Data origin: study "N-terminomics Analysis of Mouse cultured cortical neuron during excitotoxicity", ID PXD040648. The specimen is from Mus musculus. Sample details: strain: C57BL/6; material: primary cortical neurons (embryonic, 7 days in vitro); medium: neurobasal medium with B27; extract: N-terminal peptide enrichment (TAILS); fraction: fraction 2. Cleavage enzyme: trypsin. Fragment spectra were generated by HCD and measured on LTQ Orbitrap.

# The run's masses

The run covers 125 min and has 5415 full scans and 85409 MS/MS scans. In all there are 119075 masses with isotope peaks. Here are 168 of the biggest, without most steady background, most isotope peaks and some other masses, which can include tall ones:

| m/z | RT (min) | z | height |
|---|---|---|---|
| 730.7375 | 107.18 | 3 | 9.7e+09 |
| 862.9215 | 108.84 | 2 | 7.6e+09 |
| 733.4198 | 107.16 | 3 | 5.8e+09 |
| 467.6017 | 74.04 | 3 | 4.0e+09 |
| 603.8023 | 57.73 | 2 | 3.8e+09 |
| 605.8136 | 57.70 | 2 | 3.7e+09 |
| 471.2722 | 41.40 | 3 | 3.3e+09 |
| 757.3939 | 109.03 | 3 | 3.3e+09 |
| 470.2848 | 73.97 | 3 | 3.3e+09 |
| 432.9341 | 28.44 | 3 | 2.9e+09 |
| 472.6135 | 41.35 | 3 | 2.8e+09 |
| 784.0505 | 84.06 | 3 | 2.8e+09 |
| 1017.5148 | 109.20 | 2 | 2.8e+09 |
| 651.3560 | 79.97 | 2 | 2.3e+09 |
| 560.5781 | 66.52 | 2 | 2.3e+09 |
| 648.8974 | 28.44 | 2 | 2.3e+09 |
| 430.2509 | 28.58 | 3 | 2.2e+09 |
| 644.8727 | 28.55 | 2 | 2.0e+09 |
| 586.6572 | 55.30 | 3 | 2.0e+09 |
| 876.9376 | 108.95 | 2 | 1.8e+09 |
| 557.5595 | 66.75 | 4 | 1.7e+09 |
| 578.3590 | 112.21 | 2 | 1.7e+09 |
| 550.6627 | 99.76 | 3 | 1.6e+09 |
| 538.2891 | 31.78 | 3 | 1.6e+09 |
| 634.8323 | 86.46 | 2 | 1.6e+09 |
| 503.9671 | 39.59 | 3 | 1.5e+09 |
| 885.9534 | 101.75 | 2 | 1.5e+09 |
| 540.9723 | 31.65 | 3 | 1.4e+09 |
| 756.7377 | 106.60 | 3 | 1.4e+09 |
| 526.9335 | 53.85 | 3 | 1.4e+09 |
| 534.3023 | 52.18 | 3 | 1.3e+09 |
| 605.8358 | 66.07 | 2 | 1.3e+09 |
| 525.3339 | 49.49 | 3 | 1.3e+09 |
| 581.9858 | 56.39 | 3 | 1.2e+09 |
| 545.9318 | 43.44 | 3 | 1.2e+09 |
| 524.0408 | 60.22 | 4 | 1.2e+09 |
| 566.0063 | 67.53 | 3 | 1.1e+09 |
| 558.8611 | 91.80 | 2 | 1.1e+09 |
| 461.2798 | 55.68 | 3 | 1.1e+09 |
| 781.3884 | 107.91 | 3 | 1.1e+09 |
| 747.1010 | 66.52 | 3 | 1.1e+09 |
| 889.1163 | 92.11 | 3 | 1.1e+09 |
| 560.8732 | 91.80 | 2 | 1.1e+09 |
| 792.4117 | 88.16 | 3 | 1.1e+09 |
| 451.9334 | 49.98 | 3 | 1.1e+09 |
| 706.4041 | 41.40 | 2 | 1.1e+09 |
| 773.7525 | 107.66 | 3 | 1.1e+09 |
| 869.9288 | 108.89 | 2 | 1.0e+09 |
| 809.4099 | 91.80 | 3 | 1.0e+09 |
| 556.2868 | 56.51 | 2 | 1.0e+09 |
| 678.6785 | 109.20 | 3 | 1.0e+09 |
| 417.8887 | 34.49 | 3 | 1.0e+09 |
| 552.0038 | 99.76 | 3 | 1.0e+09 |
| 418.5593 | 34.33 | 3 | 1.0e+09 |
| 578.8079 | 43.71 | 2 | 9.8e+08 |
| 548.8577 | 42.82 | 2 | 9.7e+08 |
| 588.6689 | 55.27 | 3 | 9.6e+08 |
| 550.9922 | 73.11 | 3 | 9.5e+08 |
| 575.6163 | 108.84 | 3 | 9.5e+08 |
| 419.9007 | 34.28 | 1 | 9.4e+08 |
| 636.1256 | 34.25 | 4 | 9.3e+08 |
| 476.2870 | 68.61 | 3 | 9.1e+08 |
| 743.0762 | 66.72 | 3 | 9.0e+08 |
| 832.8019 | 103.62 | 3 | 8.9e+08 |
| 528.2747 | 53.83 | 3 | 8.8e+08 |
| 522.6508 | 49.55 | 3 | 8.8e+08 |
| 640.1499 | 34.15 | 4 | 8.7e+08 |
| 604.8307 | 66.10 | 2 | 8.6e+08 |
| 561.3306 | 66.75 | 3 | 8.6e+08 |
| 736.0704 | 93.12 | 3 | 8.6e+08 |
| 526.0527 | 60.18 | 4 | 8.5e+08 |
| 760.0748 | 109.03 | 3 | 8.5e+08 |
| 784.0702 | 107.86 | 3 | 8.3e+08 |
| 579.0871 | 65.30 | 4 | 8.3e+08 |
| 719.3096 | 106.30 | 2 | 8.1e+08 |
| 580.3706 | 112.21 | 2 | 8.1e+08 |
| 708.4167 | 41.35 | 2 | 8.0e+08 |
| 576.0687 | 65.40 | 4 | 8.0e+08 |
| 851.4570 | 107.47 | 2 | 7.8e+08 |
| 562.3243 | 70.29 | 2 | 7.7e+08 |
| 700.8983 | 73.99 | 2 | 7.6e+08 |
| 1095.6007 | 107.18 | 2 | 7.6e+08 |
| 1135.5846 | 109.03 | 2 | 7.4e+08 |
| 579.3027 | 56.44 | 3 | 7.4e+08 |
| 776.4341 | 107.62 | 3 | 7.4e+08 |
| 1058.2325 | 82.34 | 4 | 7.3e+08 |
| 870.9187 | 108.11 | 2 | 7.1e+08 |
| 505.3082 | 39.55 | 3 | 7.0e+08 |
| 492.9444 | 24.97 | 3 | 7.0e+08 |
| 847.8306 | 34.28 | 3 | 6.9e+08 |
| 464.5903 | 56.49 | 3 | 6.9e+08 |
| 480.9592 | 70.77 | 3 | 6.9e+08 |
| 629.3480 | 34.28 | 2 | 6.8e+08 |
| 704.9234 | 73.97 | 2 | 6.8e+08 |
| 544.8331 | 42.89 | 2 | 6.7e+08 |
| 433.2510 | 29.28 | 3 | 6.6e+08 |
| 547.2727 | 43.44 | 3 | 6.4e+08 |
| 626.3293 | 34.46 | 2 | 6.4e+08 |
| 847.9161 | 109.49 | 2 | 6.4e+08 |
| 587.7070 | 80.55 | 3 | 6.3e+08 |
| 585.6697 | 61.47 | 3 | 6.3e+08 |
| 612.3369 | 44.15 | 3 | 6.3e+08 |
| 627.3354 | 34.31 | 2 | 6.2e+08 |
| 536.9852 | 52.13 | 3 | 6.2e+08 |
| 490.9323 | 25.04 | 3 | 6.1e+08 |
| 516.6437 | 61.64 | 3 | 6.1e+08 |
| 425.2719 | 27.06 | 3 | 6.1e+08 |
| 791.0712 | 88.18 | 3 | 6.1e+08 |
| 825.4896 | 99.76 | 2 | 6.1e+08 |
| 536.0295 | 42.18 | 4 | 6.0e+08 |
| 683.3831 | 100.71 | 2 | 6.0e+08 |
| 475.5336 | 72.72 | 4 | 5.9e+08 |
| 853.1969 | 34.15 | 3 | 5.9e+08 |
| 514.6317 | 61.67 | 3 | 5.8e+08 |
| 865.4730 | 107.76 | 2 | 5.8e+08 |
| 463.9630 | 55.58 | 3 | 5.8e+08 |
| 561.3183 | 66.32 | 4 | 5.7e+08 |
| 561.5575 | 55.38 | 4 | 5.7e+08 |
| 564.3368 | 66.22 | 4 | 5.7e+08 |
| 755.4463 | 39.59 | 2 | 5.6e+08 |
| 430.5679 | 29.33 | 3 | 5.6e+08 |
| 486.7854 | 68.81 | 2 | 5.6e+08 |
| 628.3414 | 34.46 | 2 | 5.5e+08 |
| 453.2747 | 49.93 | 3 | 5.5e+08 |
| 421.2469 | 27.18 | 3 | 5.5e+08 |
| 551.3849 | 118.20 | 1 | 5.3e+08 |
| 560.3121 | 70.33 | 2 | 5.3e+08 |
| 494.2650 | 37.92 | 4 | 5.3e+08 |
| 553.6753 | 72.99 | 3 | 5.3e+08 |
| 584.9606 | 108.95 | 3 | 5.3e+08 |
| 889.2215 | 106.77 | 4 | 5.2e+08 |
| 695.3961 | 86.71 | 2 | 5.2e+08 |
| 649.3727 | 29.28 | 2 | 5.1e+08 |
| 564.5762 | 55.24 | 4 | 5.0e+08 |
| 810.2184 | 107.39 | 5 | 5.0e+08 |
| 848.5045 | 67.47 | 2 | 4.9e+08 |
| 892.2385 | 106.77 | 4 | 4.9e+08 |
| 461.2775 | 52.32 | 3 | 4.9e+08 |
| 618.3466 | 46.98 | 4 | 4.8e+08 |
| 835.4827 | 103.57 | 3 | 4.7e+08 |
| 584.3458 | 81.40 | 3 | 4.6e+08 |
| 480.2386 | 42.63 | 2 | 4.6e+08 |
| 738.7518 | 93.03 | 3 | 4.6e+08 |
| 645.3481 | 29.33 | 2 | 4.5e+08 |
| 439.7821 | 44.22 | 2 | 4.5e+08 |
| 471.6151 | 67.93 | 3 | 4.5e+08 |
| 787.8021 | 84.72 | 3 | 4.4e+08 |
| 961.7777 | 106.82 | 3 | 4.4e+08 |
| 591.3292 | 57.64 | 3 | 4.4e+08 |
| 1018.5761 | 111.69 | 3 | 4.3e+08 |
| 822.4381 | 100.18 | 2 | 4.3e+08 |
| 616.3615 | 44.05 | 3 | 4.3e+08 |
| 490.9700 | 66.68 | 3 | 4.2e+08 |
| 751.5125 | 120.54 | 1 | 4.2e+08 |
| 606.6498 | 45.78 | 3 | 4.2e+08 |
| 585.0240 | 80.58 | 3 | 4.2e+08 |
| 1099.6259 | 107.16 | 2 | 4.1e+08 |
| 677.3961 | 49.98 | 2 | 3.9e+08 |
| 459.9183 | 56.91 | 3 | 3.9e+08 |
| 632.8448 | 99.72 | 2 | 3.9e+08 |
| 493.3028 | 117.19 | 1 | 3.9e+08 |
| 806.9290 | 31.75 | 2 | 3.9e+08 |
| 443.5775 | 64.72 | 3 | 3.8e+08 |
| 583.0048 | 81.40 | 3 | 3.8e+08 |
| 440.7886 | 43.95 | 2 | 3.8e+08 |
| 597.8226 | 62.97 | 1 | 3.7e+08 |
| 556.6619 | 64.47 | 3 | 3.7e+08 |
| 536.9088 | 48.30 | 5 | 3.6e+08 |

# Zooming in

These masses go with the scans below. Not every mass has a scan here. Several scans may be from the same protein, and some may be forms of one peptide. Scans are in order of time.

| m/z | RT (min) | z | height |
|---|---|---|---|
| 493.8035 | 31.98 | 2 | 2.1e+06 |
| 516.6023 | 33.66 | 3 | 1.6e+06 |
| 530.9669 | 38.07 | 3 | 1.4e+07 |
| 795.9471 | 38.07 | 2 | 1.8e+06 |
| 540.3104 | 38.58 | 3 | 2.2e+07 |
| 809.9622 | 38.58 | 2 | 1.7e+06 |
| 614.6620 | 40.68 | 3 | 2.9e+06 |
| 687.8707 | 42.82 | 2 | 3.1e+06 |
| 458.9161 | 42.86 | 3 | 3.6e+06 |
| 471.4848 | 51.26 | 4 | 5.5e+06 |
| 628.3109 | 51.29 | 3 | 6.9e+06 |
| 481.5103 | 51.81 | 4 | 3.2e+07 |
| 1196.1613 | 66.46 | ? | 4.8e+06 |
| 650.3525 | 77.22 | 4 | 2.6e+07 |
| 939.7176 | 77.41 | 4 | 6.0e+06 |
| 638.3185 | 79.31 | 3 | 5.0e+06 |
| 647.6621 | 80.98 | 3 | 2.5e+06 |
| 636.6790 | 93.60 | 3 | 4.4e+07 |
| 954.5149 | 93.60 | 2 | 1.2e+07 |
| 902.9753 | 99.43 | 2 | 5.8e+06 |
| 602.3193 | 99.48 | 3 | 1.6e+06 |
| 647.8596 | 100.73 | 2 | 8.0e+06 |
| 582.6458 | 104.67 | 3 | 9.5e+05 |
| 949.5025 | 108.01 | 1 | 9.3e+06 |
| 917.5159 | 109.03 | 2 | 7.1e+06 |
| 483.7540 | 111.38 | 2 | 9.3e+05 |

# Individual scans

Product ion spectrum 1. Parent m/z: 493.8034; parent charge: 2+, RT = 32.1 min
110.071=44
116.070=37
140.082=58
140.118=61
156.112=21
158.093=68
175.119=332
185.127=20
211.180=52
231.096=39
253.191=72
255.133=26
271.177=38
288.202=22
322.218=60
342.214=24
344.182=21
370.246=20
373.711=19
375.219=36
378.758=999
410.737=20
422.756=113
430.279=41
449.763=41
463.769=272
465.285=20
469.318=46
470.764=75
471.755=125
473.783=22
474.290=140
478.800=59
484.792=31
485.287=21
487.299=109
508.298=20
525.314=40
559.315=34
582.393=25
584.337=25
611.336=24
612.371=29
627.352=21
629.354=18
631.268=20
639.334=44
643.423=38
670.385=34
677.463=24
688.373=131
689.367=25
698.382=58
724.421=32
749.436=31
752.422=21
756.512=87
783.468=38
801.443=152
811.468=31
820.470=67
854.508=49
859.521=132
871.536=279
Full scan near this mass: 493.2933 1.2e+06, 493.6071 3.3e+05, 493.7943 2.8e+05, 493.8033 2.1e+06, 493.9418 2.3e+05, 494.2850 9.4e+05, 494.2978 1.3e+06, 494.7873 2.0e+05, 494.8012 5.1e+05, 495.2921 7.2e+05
ID: (me2)-DSIAK(me2)QIR - 0.80
From: Nesprin-2 (Syne2, Q6ZWQ0), if the peptide is right
Annotation:
175.119: y(1)
288.202: y(2)
643.423: y(5)
322.218: y(5)^2+
756.512: y(6)
378.758: y(6)^2+
231.096: b(2)
344.182: b(3)
158.093: y(1)-NH3
271.177: y(2)-NH3
370.246: y(6)-NH3^2+
116.070: a(1)
484.792: precursor-H2O^2+
485.287: precursor-NH3^2+

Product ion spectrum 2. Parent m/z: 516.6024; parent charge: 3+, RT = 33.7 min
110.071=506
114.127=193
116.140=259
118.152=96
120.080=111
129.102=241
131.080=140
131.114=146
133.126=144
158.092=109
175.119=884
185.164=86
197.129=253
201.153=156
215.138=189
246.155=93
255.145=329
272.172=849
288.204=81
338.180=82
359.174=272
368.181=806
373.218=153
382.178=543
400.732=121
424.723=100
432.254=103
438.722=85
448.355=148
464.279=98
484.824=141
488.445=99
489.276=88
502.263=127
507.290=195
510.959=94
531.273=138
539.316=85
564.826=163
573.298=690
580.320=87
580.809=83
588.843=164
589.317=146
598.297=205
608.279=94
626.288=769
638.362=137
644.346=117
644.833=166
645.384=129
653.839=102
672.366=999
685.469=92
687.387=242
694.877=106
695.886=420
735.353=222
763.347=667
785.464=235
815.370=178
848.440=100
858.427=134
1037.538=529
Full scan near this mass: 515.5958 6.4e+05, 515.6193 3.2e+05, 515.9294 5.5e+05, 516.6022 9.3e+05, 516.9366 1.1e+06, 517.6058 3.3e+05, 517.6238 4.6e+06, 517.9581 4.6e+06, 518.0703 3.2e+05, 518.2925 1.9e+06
ID: EDRPGAHIVAETPR - 0.99
From: Serine/arginine repetitive matrix protein 3 (Srrm3, Q80WV7)
Annotation:
175.119: y(1)
272.172: y(2)
373.218: y(3)
502.263: y(4)
573.298: y(5)
672.366: y(6)
626.288: b(6)
763.347: b(7)
382.178: b(7)^2+
438.722: b(8)^2+
158.092: y(1)-NH3
255.145: y(2)-NH3
608.279: b(6)-H2O
858.427: b(8)-H2O
598.297: a(6)
735.353: a(7)
110.071: immonium H

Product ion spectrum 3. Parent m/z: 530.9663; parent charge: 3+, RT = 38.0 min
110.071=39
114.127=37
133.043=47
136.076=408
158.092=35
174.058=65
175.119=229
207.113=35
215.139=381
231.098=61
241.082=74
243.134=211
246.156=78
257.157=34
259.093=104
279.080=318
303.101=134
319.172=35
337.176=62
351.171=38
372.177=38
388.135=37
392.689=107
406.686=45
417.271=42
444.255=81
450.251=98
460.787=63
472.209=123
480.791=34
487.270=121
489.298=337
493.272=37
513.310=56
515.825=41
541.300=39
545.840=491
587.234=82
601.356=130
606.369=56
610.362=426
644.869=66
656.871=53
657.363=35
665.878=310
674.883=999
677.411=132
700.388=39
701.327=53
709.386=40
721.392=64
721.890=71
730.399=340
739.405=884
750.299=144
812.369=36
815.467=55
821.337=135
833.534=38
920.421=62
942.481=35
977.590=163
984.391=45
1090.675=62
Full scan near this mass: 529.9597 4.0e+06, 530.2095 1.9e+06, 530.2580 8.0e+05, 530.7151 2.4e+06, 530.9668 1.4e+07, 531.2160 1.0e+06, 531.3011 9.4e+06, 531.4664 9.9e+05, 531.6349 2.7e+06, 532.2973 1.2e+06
ID: IEEELGSK(me2)AK(me2)FAGR - 0.90
From: Alpha-enolase (Eno1, P17182)
Annotation:
175.119: y(1)
450.251: y(4)
606.369: y(5)
677.411: y(6)
833.534: y(7)
417.271: y(7)^2+
460.787: y(8)^2+
977.590: y(9)
489.298: y(9)^2+
1090.675: y(10)
545.840: y(10)^2+
610.362: y(11)^2+
674.883: y(12)^2+
739.405: y(13)^2+
493.272: y(13)^3+
243.134: b(2)
372.177: b(3)
158.092: y(1)-NH3
601.356: y(11)-H2O^2+
665.878: y(12)-H2O^2+
730.399: y(13)-H2O^2+
215.139: a(2)
231.098: internal EE-CO
241.082: internal EE-H2O
259.093: internal EE
388.135: internal EEE

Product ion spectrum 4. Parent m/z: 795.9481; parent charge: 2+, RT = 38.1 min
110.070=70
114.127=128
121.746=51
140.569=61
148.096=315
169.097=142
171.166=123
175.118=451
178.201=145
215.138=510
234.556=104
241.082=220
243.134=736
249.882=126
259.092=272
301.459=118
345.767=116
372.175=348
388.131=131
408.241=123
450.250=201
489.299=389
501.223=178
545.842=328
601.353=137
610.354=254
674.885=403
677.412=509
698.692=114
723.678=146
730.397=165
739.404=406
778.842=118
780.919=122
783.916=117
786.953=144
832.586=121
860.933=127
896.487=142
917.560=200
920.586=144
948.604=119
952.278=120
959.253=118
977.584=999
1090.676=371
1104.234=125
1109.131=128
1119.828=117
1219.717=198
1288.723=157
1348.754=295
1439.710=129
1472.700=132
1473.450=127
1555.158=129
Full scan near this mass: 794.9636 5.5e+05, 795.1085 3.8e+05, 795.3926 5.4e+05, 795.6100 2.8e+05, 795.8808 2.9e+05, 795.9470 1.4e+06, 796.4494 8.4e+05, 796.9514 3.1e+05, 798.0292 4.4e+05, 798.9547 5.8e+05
Same neutral mass as scan 3, at another charge and at about the same time. Shared peaks include scan 3's y(6), y(9), y(9)^2+, y(10), y(10)^2+, y(11)^2+, y(12)^2+ and y(13)^2+.
ID: IEEELGSK(me2)AK(me2)FAGR - 0.85
From: Alpha-enolase (Eno1, P17182)
Annotation:
175.118: y(1)
450.250: y(4)
677.412: y(6)
920.586: y(8)
977.584: y(9)
489.299: y(9)^2+
1090.676: y(10)
545.842: y(10)^2+
1219.717: y(11)
610.354: y(11)^2+
1348.754: y(12)
674.885: y(12)^2+
739.404: y(13)^2+
243.134: b(2)
372.175: b(3)
501.223: b(4)
1288.723: b(11)
601.353: y(11)-H2O^2+
730.397: y(13)-H2O^2+
896.487: b(8)-H2O
215.138: a(2)
786.953: precursor-H2O^2+
241.082: internal EE-H2O
259.092: internal EE

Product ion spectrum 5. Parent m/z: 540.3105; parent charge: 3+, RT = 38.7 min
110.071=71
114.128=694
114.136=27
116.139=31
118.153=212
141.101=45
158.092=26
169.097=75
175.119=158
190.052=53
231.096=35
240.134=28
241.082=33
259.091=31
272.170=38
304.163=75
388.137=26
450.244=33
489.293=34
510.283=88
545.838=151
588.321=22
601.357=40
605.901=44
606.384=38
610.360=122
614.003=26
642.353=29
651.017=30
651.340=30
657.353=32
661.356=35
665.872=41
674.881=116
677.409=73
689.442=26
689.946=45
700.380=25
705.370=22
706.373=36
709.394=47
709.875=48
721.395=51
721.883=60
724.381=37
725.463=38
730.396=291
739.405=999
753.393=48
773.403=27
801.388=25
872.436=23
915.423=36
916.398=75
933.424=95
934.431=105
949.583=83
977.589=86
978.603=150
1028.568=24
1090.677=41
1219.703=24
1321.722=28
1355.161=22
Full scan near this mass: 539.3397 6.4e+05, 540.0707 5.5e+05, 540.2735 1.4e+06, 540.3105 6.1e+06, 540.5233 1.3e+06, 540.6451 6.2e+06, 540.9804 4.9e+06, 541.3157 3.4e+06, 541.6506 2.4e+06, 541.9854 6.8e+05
Relative to scan 4, this peptide measures about 28.03 Da heavier. Shared peaks include scan 4's y(9), y(9)^2+, y(10), y(10)^2+, y(11), y(11)^2+, y(12)^2+ and y(13)^2+.
ID: (me2)-IEEELGSK(me2)AK(me2)FAGR - 0.90
From: Alpha-enolase (Eno1, P17182)
Annotation:
175.119: y(1)
450.244: y(4)
677.409: y(6)
977.589: y(9)
489.293: y(9)^2+
1090.677: y(10)
545.838: y(10)^2+
1219.703: y(11)
610.360: y(11)^2+
674.881: y(12)^2+
739.405: y(13)^2+
158.092: y(1)-NH3
601.357: y(11)-H2O^2+
665.872: y(12)-H2O^2+
730.396: y(13)-H2O^2+
114.128: a(1)
231.096: internal EE-CO
241.082: internal EE-H2O
259.091: internal EE
388.137: internal EEE

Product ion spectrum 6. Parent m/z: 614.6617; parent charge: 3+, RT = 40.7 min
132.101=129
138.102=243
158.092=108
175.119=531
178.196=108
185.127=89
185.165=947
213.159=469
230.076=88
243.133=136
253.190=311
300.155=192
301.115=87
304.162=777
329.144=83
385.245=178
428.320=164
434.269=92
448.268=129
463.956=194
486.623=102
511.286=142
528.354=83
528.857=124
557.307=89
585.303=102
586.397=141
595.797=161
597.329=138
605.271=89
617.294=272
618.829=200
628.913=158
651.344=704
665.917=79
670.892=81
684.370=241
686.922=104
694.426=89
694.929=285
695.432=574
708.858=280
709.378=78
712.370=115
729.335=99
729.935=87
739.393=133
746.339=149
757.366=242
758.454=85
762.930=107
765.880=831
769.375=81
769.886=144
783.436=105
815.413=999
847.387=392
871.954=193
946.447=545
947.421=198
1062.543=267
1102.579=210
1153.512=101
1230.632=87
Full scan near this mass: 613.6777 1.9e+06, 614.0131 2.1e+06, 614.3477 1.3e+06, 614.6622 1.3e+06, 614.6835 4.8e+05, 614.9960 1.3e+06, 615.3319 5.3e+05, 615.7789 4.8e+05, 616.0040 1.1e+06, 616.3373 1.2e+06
ID: VLVNDAQK(me2)VTEGQQER - 0.90
From: Transcription intermediary factor 1-beta (Trim28, Q62318)
Annotation:
175.119: y(1)
304.162: y(2)
617.294: y(5)
746.339: y(6)
847.387: y(7)
946.447: y(8)
1102.579: y(9)
1230.632: y(10)
651.344: y(11)^2+
708.858: y(12)^2+
765.880: y(13)^2+
815.413: y(14)^2+
871.954: y(15)^2+
213.159: b(2)
158.092: y(1)-NH3
757.366: y(13)-NH3^2+
185.165: a(2)
230.076: internal ND
301.115: internal NDA
329.144: internal VND

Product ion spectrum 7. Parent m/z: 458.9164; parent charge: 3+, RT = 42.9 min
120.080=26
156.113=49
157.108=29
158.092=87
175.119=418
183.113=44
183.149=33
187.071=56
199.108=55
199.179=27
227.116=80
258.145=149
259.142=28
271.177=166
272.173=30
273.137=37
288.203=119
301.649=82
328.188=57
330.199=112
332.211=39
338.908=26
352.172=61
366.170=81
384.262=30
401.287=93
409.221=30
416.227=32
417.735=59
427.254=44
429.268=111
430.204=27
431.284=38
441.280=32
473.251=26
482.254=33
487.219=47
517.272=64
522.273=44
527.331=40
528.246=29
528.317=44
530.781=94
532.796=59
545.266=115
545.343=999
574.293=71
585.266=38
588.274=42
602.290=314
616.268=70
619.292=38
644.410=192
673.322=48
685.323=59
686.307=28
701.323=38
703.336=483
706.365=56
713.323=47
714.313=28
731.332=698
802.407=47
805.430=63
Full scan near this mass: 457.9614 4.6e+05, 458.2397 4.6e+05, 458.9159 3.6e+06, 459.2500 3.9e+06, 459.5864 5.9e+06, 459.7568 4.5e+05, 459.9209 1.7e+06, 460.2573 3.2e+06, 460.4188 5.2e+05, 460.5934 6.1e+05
ID: (me2)-SRSGEGEVSGLLR - 0.90
From: Transcription intermediary factor 1-beta (Trim28, Q62318)
Annotation:
175.119: y(1)
288.203: y(2)
401.287: y(3)
545.343: y(5)
644.410: y(6)
272.173: b(2)
416.227: b(4)
545.266: b(5)
273.137: b(5)^2+
602.290: b(6)
301.649: b(6)^2+
731.332: b(7)
366.170: b(7)^2+
157.108: y(1)-H2O
158.092: y(1)-NH3
271.177: y(2)-NH3
384.262: y(3)-NH3
441.280: y(4)-NH3
527.331: y(5)-H2O
528.317: y(5)-NH3
528.246: b(5)-NH3
585.266: b(6)-NH3
713.323: b(7)-H2O
517.272: a(5)
574.293: a(6)
703.336: a(7)
187.071: internal GE
258.145: internal SGL
430.204: internal RSGE

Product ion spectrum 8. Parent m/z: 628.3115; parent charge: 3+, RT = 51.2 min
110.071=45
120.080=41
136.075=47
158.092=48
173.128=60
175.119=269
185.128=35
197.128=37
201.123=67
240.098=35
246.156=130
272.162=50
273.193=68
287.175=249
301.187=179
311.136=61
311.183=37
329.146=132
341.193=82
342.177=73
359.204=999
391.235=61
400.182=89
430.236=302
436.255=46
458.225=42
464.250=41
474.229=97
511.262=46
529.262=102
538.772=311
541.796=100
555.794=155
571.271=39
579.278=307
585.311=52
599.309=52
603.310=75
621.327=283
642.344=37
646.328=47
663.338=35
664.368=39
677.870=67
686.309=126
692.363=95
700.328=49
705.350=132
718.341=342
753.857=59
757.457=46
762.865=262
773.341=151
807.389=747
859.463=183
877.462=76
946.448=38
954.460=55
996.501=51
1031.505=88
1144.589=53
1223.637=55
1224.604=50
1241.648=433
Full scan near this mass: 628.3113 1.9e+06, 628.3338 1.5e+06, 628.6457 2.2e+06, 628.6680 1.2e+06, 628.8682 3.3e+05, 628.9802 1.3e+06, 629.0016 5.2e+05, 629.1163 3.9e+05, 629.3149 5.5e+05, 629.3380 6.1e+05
ID: SGK(me2)YDLDFK(me2)SPDDPSR - 0.85
From: Alpha-enolase (Eno1, P17182)
Annotation:
175.119: y(1)
359.204: y(3)
474.229: y(4)
686.309: y(6)
773.341: y(7)
538.772: y(9)^2+
301.187: b(3)
464.250: b(4)
579.278: b(5)
692.363: b(6)
807.389: b(7)
954.460: b(8)
555.794: b(9)^2+
599.309: b(10)^2+
705.350: b(12)^2+
762.865: b(13)^2+
158.092: y(1)-NH3
341.193: y(3)-H2O
342.177: y(3)-NH3
753.857: b(13)-H2O^2+
273.193: a(3)
436.255: a(4)
664.368: a(6)
391.235: internal FK(me2)S
120.080: immonium F
136.075: immonium Y

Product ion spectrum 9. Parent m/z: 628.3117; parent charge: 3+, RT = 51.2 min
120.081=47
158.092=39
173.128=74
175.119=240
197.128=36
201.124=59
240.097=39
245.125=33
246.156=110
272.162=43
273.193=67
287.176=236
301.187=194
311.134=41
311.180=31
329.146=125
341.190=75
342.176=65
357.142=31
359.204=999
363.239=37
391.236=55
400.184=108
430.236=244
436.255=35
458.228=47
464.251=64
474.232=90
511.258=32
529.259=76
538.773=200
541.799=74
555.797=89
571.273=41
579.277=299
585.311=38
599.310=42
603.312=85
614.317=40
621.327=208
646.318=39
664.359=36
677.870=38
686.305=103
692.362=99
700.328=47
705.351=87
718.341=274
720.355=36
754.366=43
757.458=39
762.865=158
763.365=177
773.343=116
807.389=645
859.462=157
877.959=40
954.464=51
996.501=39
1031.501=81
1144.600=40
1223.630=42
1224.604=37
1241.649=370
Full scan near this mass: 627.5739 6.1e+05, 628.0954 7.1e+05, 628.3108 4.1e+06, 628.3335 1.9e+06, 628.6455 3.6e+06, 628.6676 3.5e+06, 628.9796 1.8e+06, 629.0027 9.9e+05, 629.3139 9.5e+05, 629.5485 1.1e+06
The same precursor as scan 8 and at about the same time. The peaks in common include that scan's b(12)^2+, b(13)^2+, y(1), y(3), y(4), y(6), y(7) and y(9)^2+.
ID: SGK(me2)YDLDFK(me2)SPDDPSR - 0.85
From: Alpha-enolase (Eno1, P17182)
Annotation:
175.119: y(1)
359.204: y(3)
474.232: y(4)
686.305: y(6)
773.343: y(7)
538.773: y(9)^2+
301.187: b(3)
464.251: b(4)
579.277: b(5)
692.362: b(6)
807.389: b(7)
954.464: b(8)
555.797: b(9)^2+
599.310: b(10)^2+
705.351: b(12)^2+
762.865: b(13)^2+
158.092: y(1)-NH3
245.125: y(2)-NH3
341.190: y(3)-H2O
342.176: y(3)-NH3
273.193: a(3)
436.255: a(4)
391.236: internal FK(me2)S
120.081: immonium F
763.365: b(13)^2+ 13C

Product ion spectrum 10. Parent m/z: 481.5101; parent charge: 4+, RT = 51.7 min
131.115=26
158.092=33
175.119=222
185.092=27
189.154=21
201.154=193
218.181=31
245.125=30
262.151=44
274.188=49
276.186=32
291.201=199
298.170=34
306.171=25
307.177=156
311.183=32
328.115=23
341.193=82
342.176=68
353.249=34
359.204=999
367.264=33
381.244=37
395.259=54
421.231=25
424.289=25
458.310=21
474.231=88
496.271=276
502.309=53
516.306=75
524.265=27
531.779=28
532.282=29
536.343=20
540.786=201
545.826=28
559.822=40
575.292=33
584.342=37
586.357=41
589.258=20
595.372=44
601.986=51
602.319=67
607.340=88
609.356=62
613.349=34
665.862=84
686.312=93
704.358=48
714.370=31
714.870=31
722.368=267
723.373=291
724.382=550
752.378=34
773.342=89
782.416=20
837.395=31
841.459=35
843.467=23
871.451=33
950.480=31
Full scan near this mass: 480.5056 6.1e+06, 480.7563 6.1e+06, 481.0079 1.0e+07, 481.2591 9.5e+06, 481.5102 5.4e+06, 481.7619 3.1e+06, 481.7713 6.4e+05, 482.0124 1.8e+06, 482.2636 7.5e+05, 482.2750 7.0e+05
Against scan 9, the neutral mass is about 40.10 Da heavier. The peaks in common include scan 9's y(1), y(3), y(4), y(6) and y(7).
ID: (me2+4)-SGK(me2+4)YDLDFK(me2+4)SPDDPSR - 0.90
From: Alpha-enolase (Eno1, P17182)
Annotation:
175.119: y(1)
262.151: y(2)
359.204: y(3)
474.231: y(4)
589.258: y(5)
686.312: y(6)
773.342: y(7)
540.786: y(9)^2+
601.986: y(15)^3+
843.467: b(7)
158.092: y(1)-NH3
245.125: y(2)-NH3
341.193: y(3)-H2O
342.176: y(3)-NH3
531.779: y(9)-H2O^2+
328.115: internal PDD
381.244: internal GK(me2+4)Y
395.259: internal FK(me2+4)S
496.271: internal GK(me2+4)YD
532.282: y(9)-H2O^2+ 13C
602.319: y(15)^3+ 13C

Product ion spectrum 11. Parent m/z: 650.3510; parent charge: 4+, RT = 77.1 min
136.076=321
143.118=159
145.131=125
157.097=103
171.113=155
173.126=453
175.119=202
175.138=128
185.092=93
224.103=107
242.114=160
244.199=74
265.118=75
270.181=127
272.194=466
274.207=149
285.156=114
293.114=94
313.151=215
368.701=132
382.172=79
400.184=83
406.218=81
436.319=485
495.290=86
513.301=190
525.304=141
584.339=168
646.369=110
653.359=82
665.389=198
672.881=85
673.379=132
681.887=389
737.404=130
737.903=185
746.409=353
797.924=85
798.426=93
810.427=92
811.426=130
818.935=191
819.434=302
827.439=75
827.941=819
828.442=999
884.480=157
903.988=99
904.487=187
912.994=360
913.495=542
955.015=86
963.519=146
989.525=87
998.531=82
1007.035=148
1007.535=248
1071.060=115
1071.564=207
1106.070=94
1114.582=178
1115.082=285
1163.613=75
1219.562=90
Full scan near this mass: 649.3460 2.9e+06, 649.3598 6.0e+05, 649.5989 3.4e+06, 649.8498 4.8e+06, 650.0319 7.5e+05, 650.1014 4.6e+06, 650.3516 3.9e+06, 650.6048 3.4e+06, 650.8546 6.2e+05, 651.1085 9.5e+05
ID: (me2+4)-AAVPSGASTGIYEALELRDNDK(me2+4)TR - 0.90
From: Alpha-enolase (Eno1, P17182)
Annotation:
175.119: y(1)
436.319: y(3)
665.389: y(5)
525.304: y(8)^2+
646.369: y(10)^2+
681.887: y(11)^2+
746.409: y(12)^2+
827.941: y(13)^2+
884.480: y(14)^2+
912.994: y(15)^2+
963.519: y(16)^2+
1007.035: y(17)^2+
1071.060: y(19)^2+
1114.582: y(20)^2+
175.138: b(2)
274.207: b(3)
673.379: b(8)
672.881: y(11)-H2O^2+
737.404: y(12)-H2O^2+
818.935: y(13)-H2O^2+
819.434: y(13)-NH3^2+
903.988: y(15)-H2O^2+
904.487: y(15)-NH3^2+
1106.070: y(20)-NH3^2+
143.118: internal AV-CO
157.097: internal PS-CO
171.113: internal AV
185.092: internal PS
224.103: internal PSG-H2O
242.114: internal PSG
265.118: internal YE-CO
293.114: internal YE
313.151: internal PSGA
400.184: internal PSGAS
136.076: immonium Y
737.903: y(12)-H2O^2+ 13C
828.442: y(13)^2+ 13C
913.495: y(15)^2+ 13C
1007.535: y(17)^2+ 13C
1071.564: y(19)^2+ 13C
1115.082: y(20)^2+ 13C

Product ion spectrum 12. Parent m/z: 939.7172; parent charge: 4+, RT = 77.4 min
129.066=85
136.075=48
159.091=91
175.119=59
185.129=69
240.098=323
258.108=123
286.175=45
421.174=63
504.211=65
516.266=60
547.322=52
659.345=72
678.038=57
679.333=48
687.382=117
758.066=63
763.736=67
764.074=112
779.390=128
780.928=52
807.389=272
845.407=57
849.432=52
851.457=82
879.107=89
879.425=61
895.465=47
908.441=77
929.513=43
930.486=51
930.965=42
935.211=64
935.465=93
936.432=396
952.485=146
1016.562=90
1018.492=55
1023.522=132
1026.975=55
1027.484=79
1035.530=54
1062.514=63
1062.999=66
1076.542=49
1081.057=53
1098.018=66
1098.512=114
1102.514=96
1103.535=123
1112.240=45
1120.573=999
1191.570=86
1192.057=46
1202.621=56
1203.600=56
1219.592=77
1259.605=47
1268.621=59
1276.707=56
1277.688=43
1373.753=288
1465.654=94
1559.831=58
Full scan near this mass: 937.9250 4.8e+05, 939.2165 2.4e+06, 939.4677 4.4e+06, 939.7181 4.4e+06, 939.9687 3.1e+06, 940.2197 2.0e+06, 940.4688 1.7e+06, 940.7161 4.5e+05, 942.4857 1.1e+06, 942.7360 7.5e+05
ID: (me2)-SQYTEK(me2)EPSVM(ox)DQESSK(me2)AAWPK(me2)PAGGYQTITGR - 0.40
From: E3 ubiquitin-protein ligase Praja-2 (Pja2, Q80U04), if the peptide is right
Annotation:
175.119: y(1)
547.322: y(5)
895.465: y(8)
952.485: y(9)
1023.522: y(10)
1120.573: y(11)
1276.707: y(12)
1373.753: y(13)
687.382: y(13)^2+
1559.831: y(14)
851.457: y(16)^2+
929.513: y(17)^2+
1016.562: y(19)^2+
678.038: y(19)^3+
1081.057: y(20)^2+
763.736: y(21)^3+
1202.621: y(22)^2+
1192.057: b(20)^2+
879.425: b(22)^3+
935.465: b(24)^3+
1103.535: y(11)-NH3
935.211: precursor-H2O^4+
129.066: internal AG
240.098: internal QE-H2O
258.108: internal QE
286.175: internal EK(me2)
516.266: internal TEK(me2)E
136.075: immonium Y
159.091: immonium W
764.074: y(21)^3+ 13C

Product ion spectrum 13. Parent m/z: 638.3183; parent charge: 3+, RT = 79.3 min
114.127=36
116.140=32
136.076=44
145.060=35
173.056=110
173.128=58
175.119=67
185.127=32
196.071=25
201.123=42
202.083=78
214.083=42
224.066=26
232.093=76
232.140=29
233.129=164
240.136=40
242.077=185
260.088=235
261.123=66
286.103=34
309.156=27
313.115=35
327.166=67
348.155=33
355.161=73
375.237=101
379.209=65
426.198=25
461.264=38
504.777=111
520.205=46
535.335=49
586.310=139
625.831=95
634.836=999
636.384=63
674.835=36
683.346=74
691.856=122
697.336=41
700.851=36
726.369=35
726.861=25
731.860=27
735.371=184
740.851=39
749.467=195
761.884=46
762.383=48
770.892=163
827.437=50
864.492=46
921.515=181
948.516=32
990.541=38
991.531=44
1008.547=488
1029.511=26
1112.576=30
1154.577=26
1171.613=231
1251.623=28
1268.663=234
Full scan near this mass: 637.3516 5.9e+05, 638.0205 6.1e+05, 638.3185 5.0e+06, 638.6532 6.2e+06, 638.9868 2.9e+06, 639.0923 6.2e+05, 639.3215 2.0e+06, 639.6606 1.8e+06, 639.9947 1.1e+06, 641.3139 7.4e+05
ID: DGSLASNPYSGDLTK(me2)FGR - 0.90
From: Ubiquitin-associated protein 2-like (Ubap2l, Q80X50)
Annotation:
175.119: y(1)
232.140: y(2)
379.209: y(3)
535.335: y(4)
636.384: y(5)
749.467: y(6)
375.237: y(6)^2+
864.492: y(7)
921.515: y(8)
461.264: y(8)^2+
1008.547: y(9)
504.777: y(9)^2+
1171.613: y(10)
586.310: y(10)^2+
1268.663: y(11)
634.836: y(11)^2+
691.856: y(12)^2+
735.371: y(13)^2+
770.892: y(14)^2+
827.437: y(15)^2+
173.056: b(2)
260.088: b(3)
990.541: y(9)-H2O
1154.577: y(10)-NH3
625.831: y(11)-H2O^2+
683.346: y(12)-NH3^2+
726.369: y(13)-H2O^2+
726.861: y(13)-NH3^2+
761.884: y(14)-H2O^2+
762.383: y(14)-NH3^2+
242.077: b(3)-H2O
355.161: b(4)-H2O
426.198: b(5)-H2O
145.060: a(2)
232.093: a(3)
173.128: internal SL-CO
185.127: internal LA
201.123: internal SL
202.083: internal SN
233.129: internal PY-CO
261.123: internal PY
348.155: internal PYS
520.205: internal PYSGD
136.076: immonium Y

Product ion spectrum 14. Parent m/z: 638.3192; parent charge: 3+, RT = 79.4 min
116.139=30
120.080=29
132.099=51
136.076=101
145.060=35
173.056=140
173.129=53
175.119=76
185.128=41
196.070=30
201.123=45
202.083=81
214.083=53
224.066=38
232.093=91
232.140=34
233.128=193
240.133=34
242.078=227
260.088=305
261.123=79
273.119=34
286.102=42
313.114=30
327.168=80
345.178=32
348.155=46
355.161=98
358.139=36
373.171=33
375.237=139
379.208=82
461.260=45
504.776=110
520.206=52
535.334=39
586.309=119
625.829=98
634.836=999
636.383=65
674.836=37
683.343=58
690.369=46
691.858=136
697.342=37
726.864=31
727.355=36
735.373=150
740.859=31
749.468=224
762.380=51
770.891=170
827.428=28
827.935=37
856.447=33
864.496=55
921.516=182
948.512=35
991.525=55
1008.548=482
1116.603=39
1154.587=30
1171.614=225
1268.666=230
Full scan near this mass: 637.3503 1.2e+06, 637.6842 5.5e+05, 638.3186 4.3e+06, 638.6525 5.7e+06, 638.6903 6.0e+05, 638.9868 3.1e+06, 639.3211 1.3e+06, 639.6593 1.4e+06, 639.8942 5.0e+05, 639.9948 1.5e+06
The same precursor as scan 13 and at about the same time. The peaks in common include that scan's y(10), y(10)^2+, y(11), y(11)^2+, y(12)^2+, y(13)^2+, y(14)^2+ and y(15)^2+.
ID: DGSLASNPYSGDLTK(me2)FGR - 0.90
From: Ubiquitin-associated protein 2-like (Ubap2l, Q80X50)
Annotation:
175.119: y(1)
232.140: y(2)
379.208: y(3)
535.334: y(4)
636.383: y(5)
749.468: y(6)
375.237: y(6)^2+
864.496: y(7)
921.516: y(8)
461.260: y(8)^2+
1008.548: y(9)
504.776: y(9)^2+
1171.614: y(10)
586.309: y(10)^2+
1268.666: y(11)
634.836: y(11)^2+
691.858: y(12)^2+
735.373: y(13)^2+
770.891: y(14)^2+
827.428: y(15)^2+
173.056: b(2)
260.088: b(3)
373.171: b(4)
991.525: y(9)-NH3
1154.587: y(10)-NH3
625.829: y(11)-H2O^2+
683.343: y(12)-NH3^2+
726.864: y(13)-NH3^2+
762.380: y(14)-NH3^2+
242.078: b(3)-H2O
355.161: b(4)-H2O
145.060: a(2)
232.093: a(3)
345.178: a(4)
173.129: internal SL-CO
185.128: internal LA
201.123: internal SL
202.083: internal SN
233.128: internal PY-CO
261.123: internal PY
273.119: internal ASN
348.155: internal PYS
520.206: internal PYSGD
120.080: immonium F
136.076: immonium Y
827.935: y(15)^2+ 13C

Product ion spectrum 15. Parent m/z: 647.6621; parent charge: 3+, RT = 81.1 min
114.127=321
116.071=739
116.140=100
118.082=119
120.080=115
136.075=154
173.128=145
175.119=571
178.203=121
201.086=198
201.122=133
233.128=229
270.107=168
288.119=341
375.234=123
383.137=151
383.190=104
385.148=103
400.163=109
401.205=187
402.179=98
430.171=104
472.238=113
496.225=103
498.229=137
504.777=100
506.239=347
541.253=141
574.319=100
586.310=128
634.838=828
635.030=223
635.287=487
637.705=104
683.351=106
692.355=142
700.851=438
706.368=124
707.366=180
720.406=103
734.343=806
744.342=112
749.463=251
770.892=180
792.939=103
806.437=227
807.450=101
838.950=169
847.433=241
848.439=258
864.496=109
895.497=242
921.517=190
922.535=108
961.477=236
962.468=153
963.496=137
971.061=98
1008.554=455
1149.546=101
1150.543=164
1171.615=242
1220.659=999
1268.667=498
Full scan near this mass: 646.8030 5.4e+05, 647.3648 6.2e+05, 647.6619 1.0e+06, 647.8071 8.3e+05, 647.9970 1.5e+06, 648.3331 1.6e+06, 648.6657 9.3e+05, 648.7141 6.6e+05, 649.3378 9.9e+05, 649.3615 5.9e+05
Against scan 14, this peptide measures about 28.03 Da heavier. Recurring here: scan 14's y(8), y(9), y(9)^2+, y(10), y(10)^2+, y(11), y(11)^2+ and y(14)^2+. Moved by the same mass: scan 14's b(2) to 201.086, b(3) to 288.119, b(4) to 401.205.
ID: (me2)-DGSLASNPYSGDLTK(me2)FGR - 0.90
From: Ubiquitin-associated protein 2-like (Ubap2l, Q80X50)
Annotation:
175.119: y(1)
749.463: y(6)
375.234: y(6)^2+
864.496: y(7)
921.517: y(8)
1008.554: y(9)
504.777: y(9)^2+
1171.615: y(10)
586.310: y(10)^2+
1268.667: y(11)
634.838: y(11)^2+
770.892: y(14)^2+
201.086: b(2)
288.119: b(3)
401.205: b(4)
472.238: b(5)
683.351: y(12)-NH3^2+
270.107: b(3)-H2O
383.190: b(4)-H2O
116.071: a(1)
173.128: internal SL-CO
201.122: internal SL
120.080: immonium F
136.075: immonium Y

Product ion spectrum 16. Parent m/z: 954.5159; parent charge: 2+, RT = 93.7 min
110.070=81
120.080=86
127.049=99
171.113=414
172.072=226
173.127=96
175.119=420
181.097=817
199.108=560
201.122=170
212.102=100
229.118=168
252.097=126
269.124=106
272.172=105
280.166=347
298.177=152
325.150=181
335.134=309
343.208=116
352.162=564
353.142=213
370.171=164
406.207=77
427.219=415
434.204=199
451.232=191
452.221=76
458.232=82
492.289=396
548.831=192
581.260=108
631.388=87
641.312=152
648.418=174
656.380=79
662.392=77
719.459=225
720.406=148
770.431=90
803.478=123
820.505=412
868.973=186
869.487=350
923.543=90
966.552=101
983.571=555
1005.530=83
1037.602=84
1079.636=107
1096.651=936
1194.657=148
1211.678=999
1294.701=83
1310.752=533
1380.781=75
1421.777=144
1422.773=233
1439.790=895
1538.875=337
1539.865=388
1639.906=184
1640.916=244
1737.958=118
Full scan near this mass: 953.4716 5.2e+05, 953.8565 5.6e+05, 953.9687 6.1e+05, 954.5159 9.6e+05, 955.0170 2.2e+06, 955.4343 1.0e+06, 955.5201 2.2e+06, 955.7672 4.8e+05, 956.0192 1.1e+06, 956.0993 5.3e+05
ID: GNPTVEVDLYTAK(me2)GLFR - 0.90
From: Alpha-enolase (Eno1, P17182) (or a close relative)
Annotation:
175.119: y(1)
492.289: y(4)
648.418: y(5)
719.459: y(6)
820.505: y(7)
983.571: y(8)
1096.651: y(9)
548.831: y(9)^2+
1211.678: y(10)
1310.752: y(11)
1439.790: y(12)
720.406: y(12)^2+
1538.875: y(13)
1639.906: y(14)
868.973: y(15)^2+
172.072: b(2)
269.124: b(3)
370.171: b(4)
631.388: y(5)-NH3
803.478: y(7)-NH3
966.552: y(8)-NH3
1079.636: y(9)-NH3
1194.657: y(10)-NH3
1421.777: y(12)-H2O
1422.773: y(12)-NH3
252.097: b(3)-NH3
352.162: b(4)-H2O
353.142: b(4)-NH3
451.232: b(5)-H2O
452.221: b(5)-NH3
581.260: b(6)-NH3
171.113: internal GL
173.127: internal TV-CO
181.097: internal PT-H2O
199.108: internal PT
201.122: internal TV
212.102: internal NP
229.118: internal VE
280.166: internal PTV-H2O
298.177: internal PTV
427.219: internal PTVE
641.312: internal PTVEVD
120.080: immonium F
1640.916: y(14) 13C

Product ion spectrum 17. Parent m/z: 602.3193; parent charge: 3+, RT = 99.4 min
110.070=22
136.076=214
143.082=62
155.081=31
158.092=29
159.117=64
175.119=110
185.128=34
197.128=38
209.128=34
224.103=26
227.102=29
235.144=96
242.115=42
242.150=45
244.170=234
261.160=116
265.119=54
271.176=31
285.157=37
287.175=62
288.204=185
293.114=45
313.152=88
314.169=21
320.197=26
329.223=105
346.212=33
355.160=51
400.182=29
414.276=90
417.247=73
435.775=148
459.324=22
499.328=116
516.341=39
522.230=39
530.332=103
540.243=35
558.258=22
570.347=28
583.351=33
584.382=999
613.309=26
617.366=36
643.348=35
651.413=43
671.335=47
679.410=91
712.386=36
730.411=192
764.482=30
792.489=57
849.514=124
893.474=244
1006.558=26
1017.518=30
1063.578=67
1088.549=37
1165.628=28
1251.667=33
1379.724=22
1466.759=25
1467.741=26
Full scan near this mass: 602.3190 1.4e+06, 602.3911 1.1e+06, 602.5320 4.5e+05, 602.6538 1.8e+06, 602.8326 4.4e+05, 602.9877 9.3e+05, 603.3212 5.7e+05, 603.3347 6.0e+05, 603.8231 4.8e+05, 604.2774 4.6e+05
ID: AAVPSGASTGIYEALELR - 0.99
From: Alpha-enolase (Eno1, P17182) (or a close relative)
Annotation:
175.119: y(1)
288.204: y(2)
417.247: y(3)
209.128: y(3)^2+
530.332: y(4)
730.411: y(6)
893.474: y(7)
1006.558: y(8)
1063.578: y(9)
1251.667: y(11)
1379.724: y(13)
1466.759: y(14)
143.082: b(2)
242.150: b(3)
158.092: y(1)-NH3
271.176: y(2)-NH3
224.103: internal PSG-H2O
242.115: internal PSG
313.152: internal PSGA
314.169: internal EAL
400.182: internal PSGAS
136.076: immonium Y

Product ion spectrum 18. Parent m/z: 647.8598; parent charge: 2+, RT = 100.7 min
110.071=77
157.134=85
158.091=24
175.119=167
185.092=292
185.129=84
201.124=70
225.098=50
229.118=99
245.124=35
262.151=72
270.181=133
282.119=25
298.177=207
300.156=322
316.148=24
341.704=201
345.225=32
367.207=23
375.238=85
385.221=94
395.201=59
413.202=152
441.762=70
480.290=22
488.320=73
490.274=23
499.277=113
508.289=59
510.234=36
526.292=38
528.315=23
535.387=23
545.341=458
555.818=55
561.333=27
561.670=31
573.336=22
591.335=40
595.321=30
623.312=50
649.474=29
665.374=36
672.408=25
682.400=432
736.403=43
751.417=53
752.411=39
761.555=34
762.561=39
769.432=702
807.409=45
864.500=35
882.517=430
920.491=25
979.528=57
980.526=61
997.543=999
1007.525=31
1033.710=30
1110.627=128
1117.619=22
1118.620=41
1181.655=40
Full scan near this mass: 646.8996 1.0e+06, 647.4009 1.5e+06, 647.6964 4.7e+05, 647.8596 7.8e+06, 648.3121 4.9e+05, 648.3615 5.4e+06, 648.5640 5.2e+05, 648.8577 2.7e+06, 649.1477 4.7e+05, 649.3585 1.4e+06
ID: (ac)-AAIDLSHGLLSR - 0.99
From: Zinc finger protein 266 (Zfp266, E9Q2S7)
Annotation:
175.119: y(1)
262.151: y(2)
375.238: y(3)
488.320: y(4)
545.341: y(5)
682.400: y(6)
341.704: y(6)^2+
769.432: y(7)
385.221: y(7)^2+
882.517: y(8)
441.762: y(8)^2+
997.543: y(9)
499.277: y(9)^2+
1110.627: y(10)
555.818: y(10)^2+
1181.655: y(11)
591.335: y(11)^2+
185.092: b(2)
298.177: b(3)
413.202: b(4)
526.292: b(5)
807.409: b(8)
920.491: b(9)
158.091: y(1)-NH3
245.124: y(2)-NH3
528.315: y(5)-NH3
665.374: y(6)-NH3
751.417: y(7)-H2O
752.411: y(7)-NH3
864.500: y(8)-H2O
979.528: y(9)-H2O
980.526: y(9)-NH3
490.274: y(9)-H2O^2+
395.201: b(8)-H2O^2+
270.181: a(3)
157.134: internal AI-CO
185.129: internal AI
201.124: internal LS
225.098: internal SH
229.118: internal ID
282.119: internal SHG
300.156: internal AID
316.148: internal DLS
110.071: immonium H

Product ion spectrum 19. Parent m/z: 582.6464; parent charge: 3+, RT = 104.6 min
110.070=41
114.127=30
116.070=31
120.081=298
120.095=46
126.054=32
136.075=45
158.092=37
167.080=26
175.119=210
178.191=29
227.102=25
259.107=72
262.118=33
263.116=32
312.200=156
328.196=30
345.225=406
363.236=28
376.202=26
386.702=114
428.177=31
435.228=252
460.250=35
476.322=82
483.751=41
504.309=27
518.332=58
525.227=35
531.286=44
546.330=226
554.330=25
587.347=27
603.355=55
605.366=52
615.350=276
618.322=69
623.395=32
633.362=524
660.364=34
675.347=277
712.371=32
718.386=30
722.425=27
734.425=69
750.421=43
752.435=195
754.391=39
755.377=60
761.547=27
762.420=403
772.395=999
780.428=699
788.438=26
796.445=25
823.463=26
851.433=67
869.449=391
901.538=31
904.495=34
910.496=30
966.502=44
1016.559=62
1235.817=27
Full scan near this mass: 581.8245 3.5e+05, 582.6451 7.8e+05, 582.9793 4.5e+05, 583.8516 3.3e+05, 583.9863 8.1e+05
ID: SFLK(but)SFPPPGSADGLR - 0.85
From: Methylosome subunit pICln (Clns1a, Q61189)
Annotation:
175.119: y(1)
345.225: y(3)
460.250: y(4)
531.286: y(5)
618.322: y(6)
675.347: y(7)
772.395: y(8)
386.702: y(8)^2+
869.449: y(9)
435.228: y(9)^2+
966.502: y(10)
483.751: y(10)^2+
546.330: b(4)
633.362: b(5)
780.428: b(6)
158.092: y(1)-NH3
328.196: y(3)-NH3
754.391: y(8)-H2O
851.433: y(9)-H2O
615.350: b(5)-H2O
762.420: b(6)-H2O
518.332: a(4)
605.366: a(5)
752.435: a(6)
428.177: internal PGSAD
525.227: internal PPGSAD
120.081: immonium F

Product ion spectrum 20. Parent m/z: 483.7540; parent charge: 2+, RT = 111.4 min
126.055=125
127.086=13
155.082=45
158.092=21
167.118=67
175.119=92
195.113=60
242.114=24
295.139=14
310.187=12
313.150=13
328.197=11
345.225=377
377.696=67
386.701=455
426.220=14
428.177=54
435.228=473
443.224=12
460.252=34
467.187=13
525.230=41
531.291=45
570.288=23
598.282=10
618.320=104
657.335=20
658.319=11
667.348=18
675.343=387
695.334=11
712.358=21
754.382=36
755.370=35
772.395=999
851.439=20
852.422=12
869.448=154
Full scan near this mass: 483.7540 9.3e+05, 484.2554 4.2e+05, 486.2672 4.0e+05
Against scan 19, this peptide measures about 779.42 Da lighter. Recurring here: that scan's y(4), y(5), y(6), y(7), y(8), y(8)^2+, y(9) and y(9)^2+.
ID: PPPGSADGLR - 0.99
From: Methylosome subunit pICln (Clns1a, Q61189)
Annotation:
175.119: y(1)
345.225: y(3)
460.252: y(4)
531.291: y(5)
618.320: y(6)
675.343: y(7)
772.395: y(8)
386.701: y(8)^2+
869.448: y(9)
435.228: y(9)^2+
195.113: b(2)
158.092: y(1)-NH3
328.197: y(3)-NH3
443.224: y(4)-NH3
657.335: y(7)-H2O
658.319: y(7)-NH3
754.382: y(8)-H2O
755.370: y(8)-NH3
377.696: y(8)-H2O^2+
851.439: y(9)-H2O
852.422: y(9)-NH3
426.220: y(9)-H2O^2+
167.118: a(2)
127.086: internal PG-CO
155.082: internal PG
242.114: internal PGS
313.150: internal PGSA
428.177: internal PGSAD
525.230: internal PPGSAD

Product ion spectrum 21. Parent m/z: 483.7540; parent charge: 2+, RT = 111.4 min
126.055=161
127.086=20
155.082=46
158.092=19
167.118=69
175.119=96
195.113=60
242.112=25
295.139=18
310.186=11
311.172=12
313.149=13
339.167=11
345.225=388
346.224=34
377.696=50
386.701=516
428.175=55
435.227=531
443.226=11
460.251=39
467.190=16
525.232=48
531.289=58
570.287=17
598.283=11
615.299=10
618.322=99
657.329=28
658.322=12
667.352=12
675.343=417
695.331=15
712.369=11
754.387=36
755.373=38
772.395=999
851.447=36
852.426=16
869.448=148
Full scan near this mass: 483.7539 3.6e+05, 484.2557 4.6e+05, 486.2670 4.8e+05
Same precursor as scan 20 and at about the same time. Shared peaks include scan 20's y(4), y(5), y(6), y(7), y(8), y(8)^2+, y(9) and y(9)^2+.
ID: PPPGSADGLR - 0.99
From: Methylosome subunit pICln (Clns1a, Q61189)
Annotation:
175.119: y(1)
345.225: y(3)
460.251: y(4)
531.289: y(5)
618.322: y(6)
675.343: y(7)
772.395: y(8)
386.701: y(8)^2+
869.448: y(9)
435.227: y(9)^2+
195.113: b(2)
158.092: y(1)-NH3
443.226: y(4)-NH3
657.329: y(7)-H2O
658.322: y(7)-NH3
754.387: y(8)-H2O
755.373: y(8)-NH3
377.696: y(8)-H2O^2+
852.426: y(9)-NH3
167.118: a(2)
127.086: internal PG-CO
155.082: internal PG
242.112: internal PGS
313.149: internal PGSA
339.167: internal PPGS
428.175: internal PGSAD
525.232: internal PPGSAD

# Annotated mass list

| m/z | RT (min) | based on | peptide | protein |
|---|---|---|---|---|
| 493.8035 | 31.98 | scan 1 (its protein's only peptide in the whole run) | (me2)-DSIAK(me2)QIR (uncertain) | Syne2, if the peptide is right (rests on one peptide) |
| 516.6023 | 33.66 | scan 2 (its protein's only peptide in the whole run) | EDRPGAHIVAETPR | Srrm3 (rests on one peptide) |
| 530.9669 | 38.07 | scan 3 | IEEELGSK(me2)AK(me2)FAGR | Eno1 |
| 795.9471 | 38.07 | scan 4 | IEEELGSK(me2)AK(me2)FAGR | Eno1 |
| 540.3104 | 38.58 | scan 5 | (me2)-IEEELGSK(me2)AK(me2)FAGR | Eno1 |
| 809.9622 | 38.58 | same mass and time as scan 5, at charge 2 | (me2)-IEEELGSK(me2)AK(me2)FAGR | Eno1 |
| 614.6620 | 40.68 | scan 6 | VLVNDAQK(me2)VTEGQQER | Trim28 |
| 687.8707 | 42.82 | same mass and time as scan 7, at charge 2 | (me2)-SRSGEGEVSGLLR | Trim28 |
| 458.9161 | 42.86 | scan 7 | (me2)-SRSGEGEVSGLLR | Trim28 |
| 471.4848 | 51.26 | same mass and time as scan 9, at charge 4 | SGK(me2)YDLDFK(me2)SPDDPSR | Eno1 |
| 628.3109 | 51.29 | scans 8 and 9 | SGK(me2)YDLDFK(me2)SPDDPSR | Eno1 |
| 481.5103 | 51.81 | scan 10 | (me2+4)-SGK(me2+4)YDLDFK(me2+4)SPDDPSR | Eno1 |
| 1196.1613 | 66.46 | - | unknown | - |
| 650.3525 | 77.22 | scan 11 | (me2+4)-AAVPSGASTGIYEALELRDNDK(me2+4)TR | Eno1 |
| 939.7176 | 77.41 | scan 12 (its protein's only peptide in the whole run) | (me2)-SQYTEK(me2)EPSVM(ox)DQESSK(me2)AAWPK(me2)PAGGYQTITGR (only a guess) | Pja2, if the peptide is right (rests on one peptide) |
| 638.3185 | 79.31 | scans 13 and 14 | DGSLASNPYSGDLTK(me2)FGR | Ubap2l |
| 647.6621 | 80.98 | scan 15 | (me2)-DGSLASNPYSGDLTK(me2)FGR | Ubap2l |
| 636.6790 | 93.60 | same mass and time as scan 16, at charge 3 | GNPTVEVDLYTAK(me2)GLFR | Eno1 (or a close relative) |
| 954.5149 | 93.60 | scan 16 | GNPTVEVDLYTAK(me2)GLFR | Eno1 (or a close relative) |
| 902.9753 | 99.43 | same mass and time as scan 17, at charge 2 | AAVPSGASTGIYEALELR | Eno1 (or a close relative) |
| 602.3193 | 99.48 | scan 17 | AAVPSGASTGIYEALELR | Eno1 (or a close relative) |
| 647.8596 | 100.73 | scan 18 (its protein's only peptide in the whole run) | (ac)-AAIDLSHGLLSR | Zfp266 (rests on one peptide) |
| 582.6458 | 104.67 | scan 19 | SFLK(but)SFPPPGSADGLR | Clns1a |
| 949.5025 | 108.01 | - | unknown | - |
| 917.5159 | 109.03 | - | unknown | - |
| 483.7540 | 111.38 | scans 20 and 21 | PPPGSADGLR | Clns1a |

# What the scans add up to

- Scans 3, 4, 5, 8, 9, 10, 11, 16 and 17: 5 peptides of Alpha-enolase (Eno1, P17182). These scans cover residues 16-56, 254-269 and 413-426 of its 434 residues. 2 of the peptides could also come from a close relative.
- Scans 6 and 7: 2 peptides of Transcription intermediary factor 1-beta (Trim28, Q62318). These scans cover residues 313-328 and 471-483 of its 834 residues.
- Scans 19, 20 and 21: 2 peptides of Methylosome subunit pICln (Clns1a, Q61189). These scans cover residues 2-17 of its 236 residues.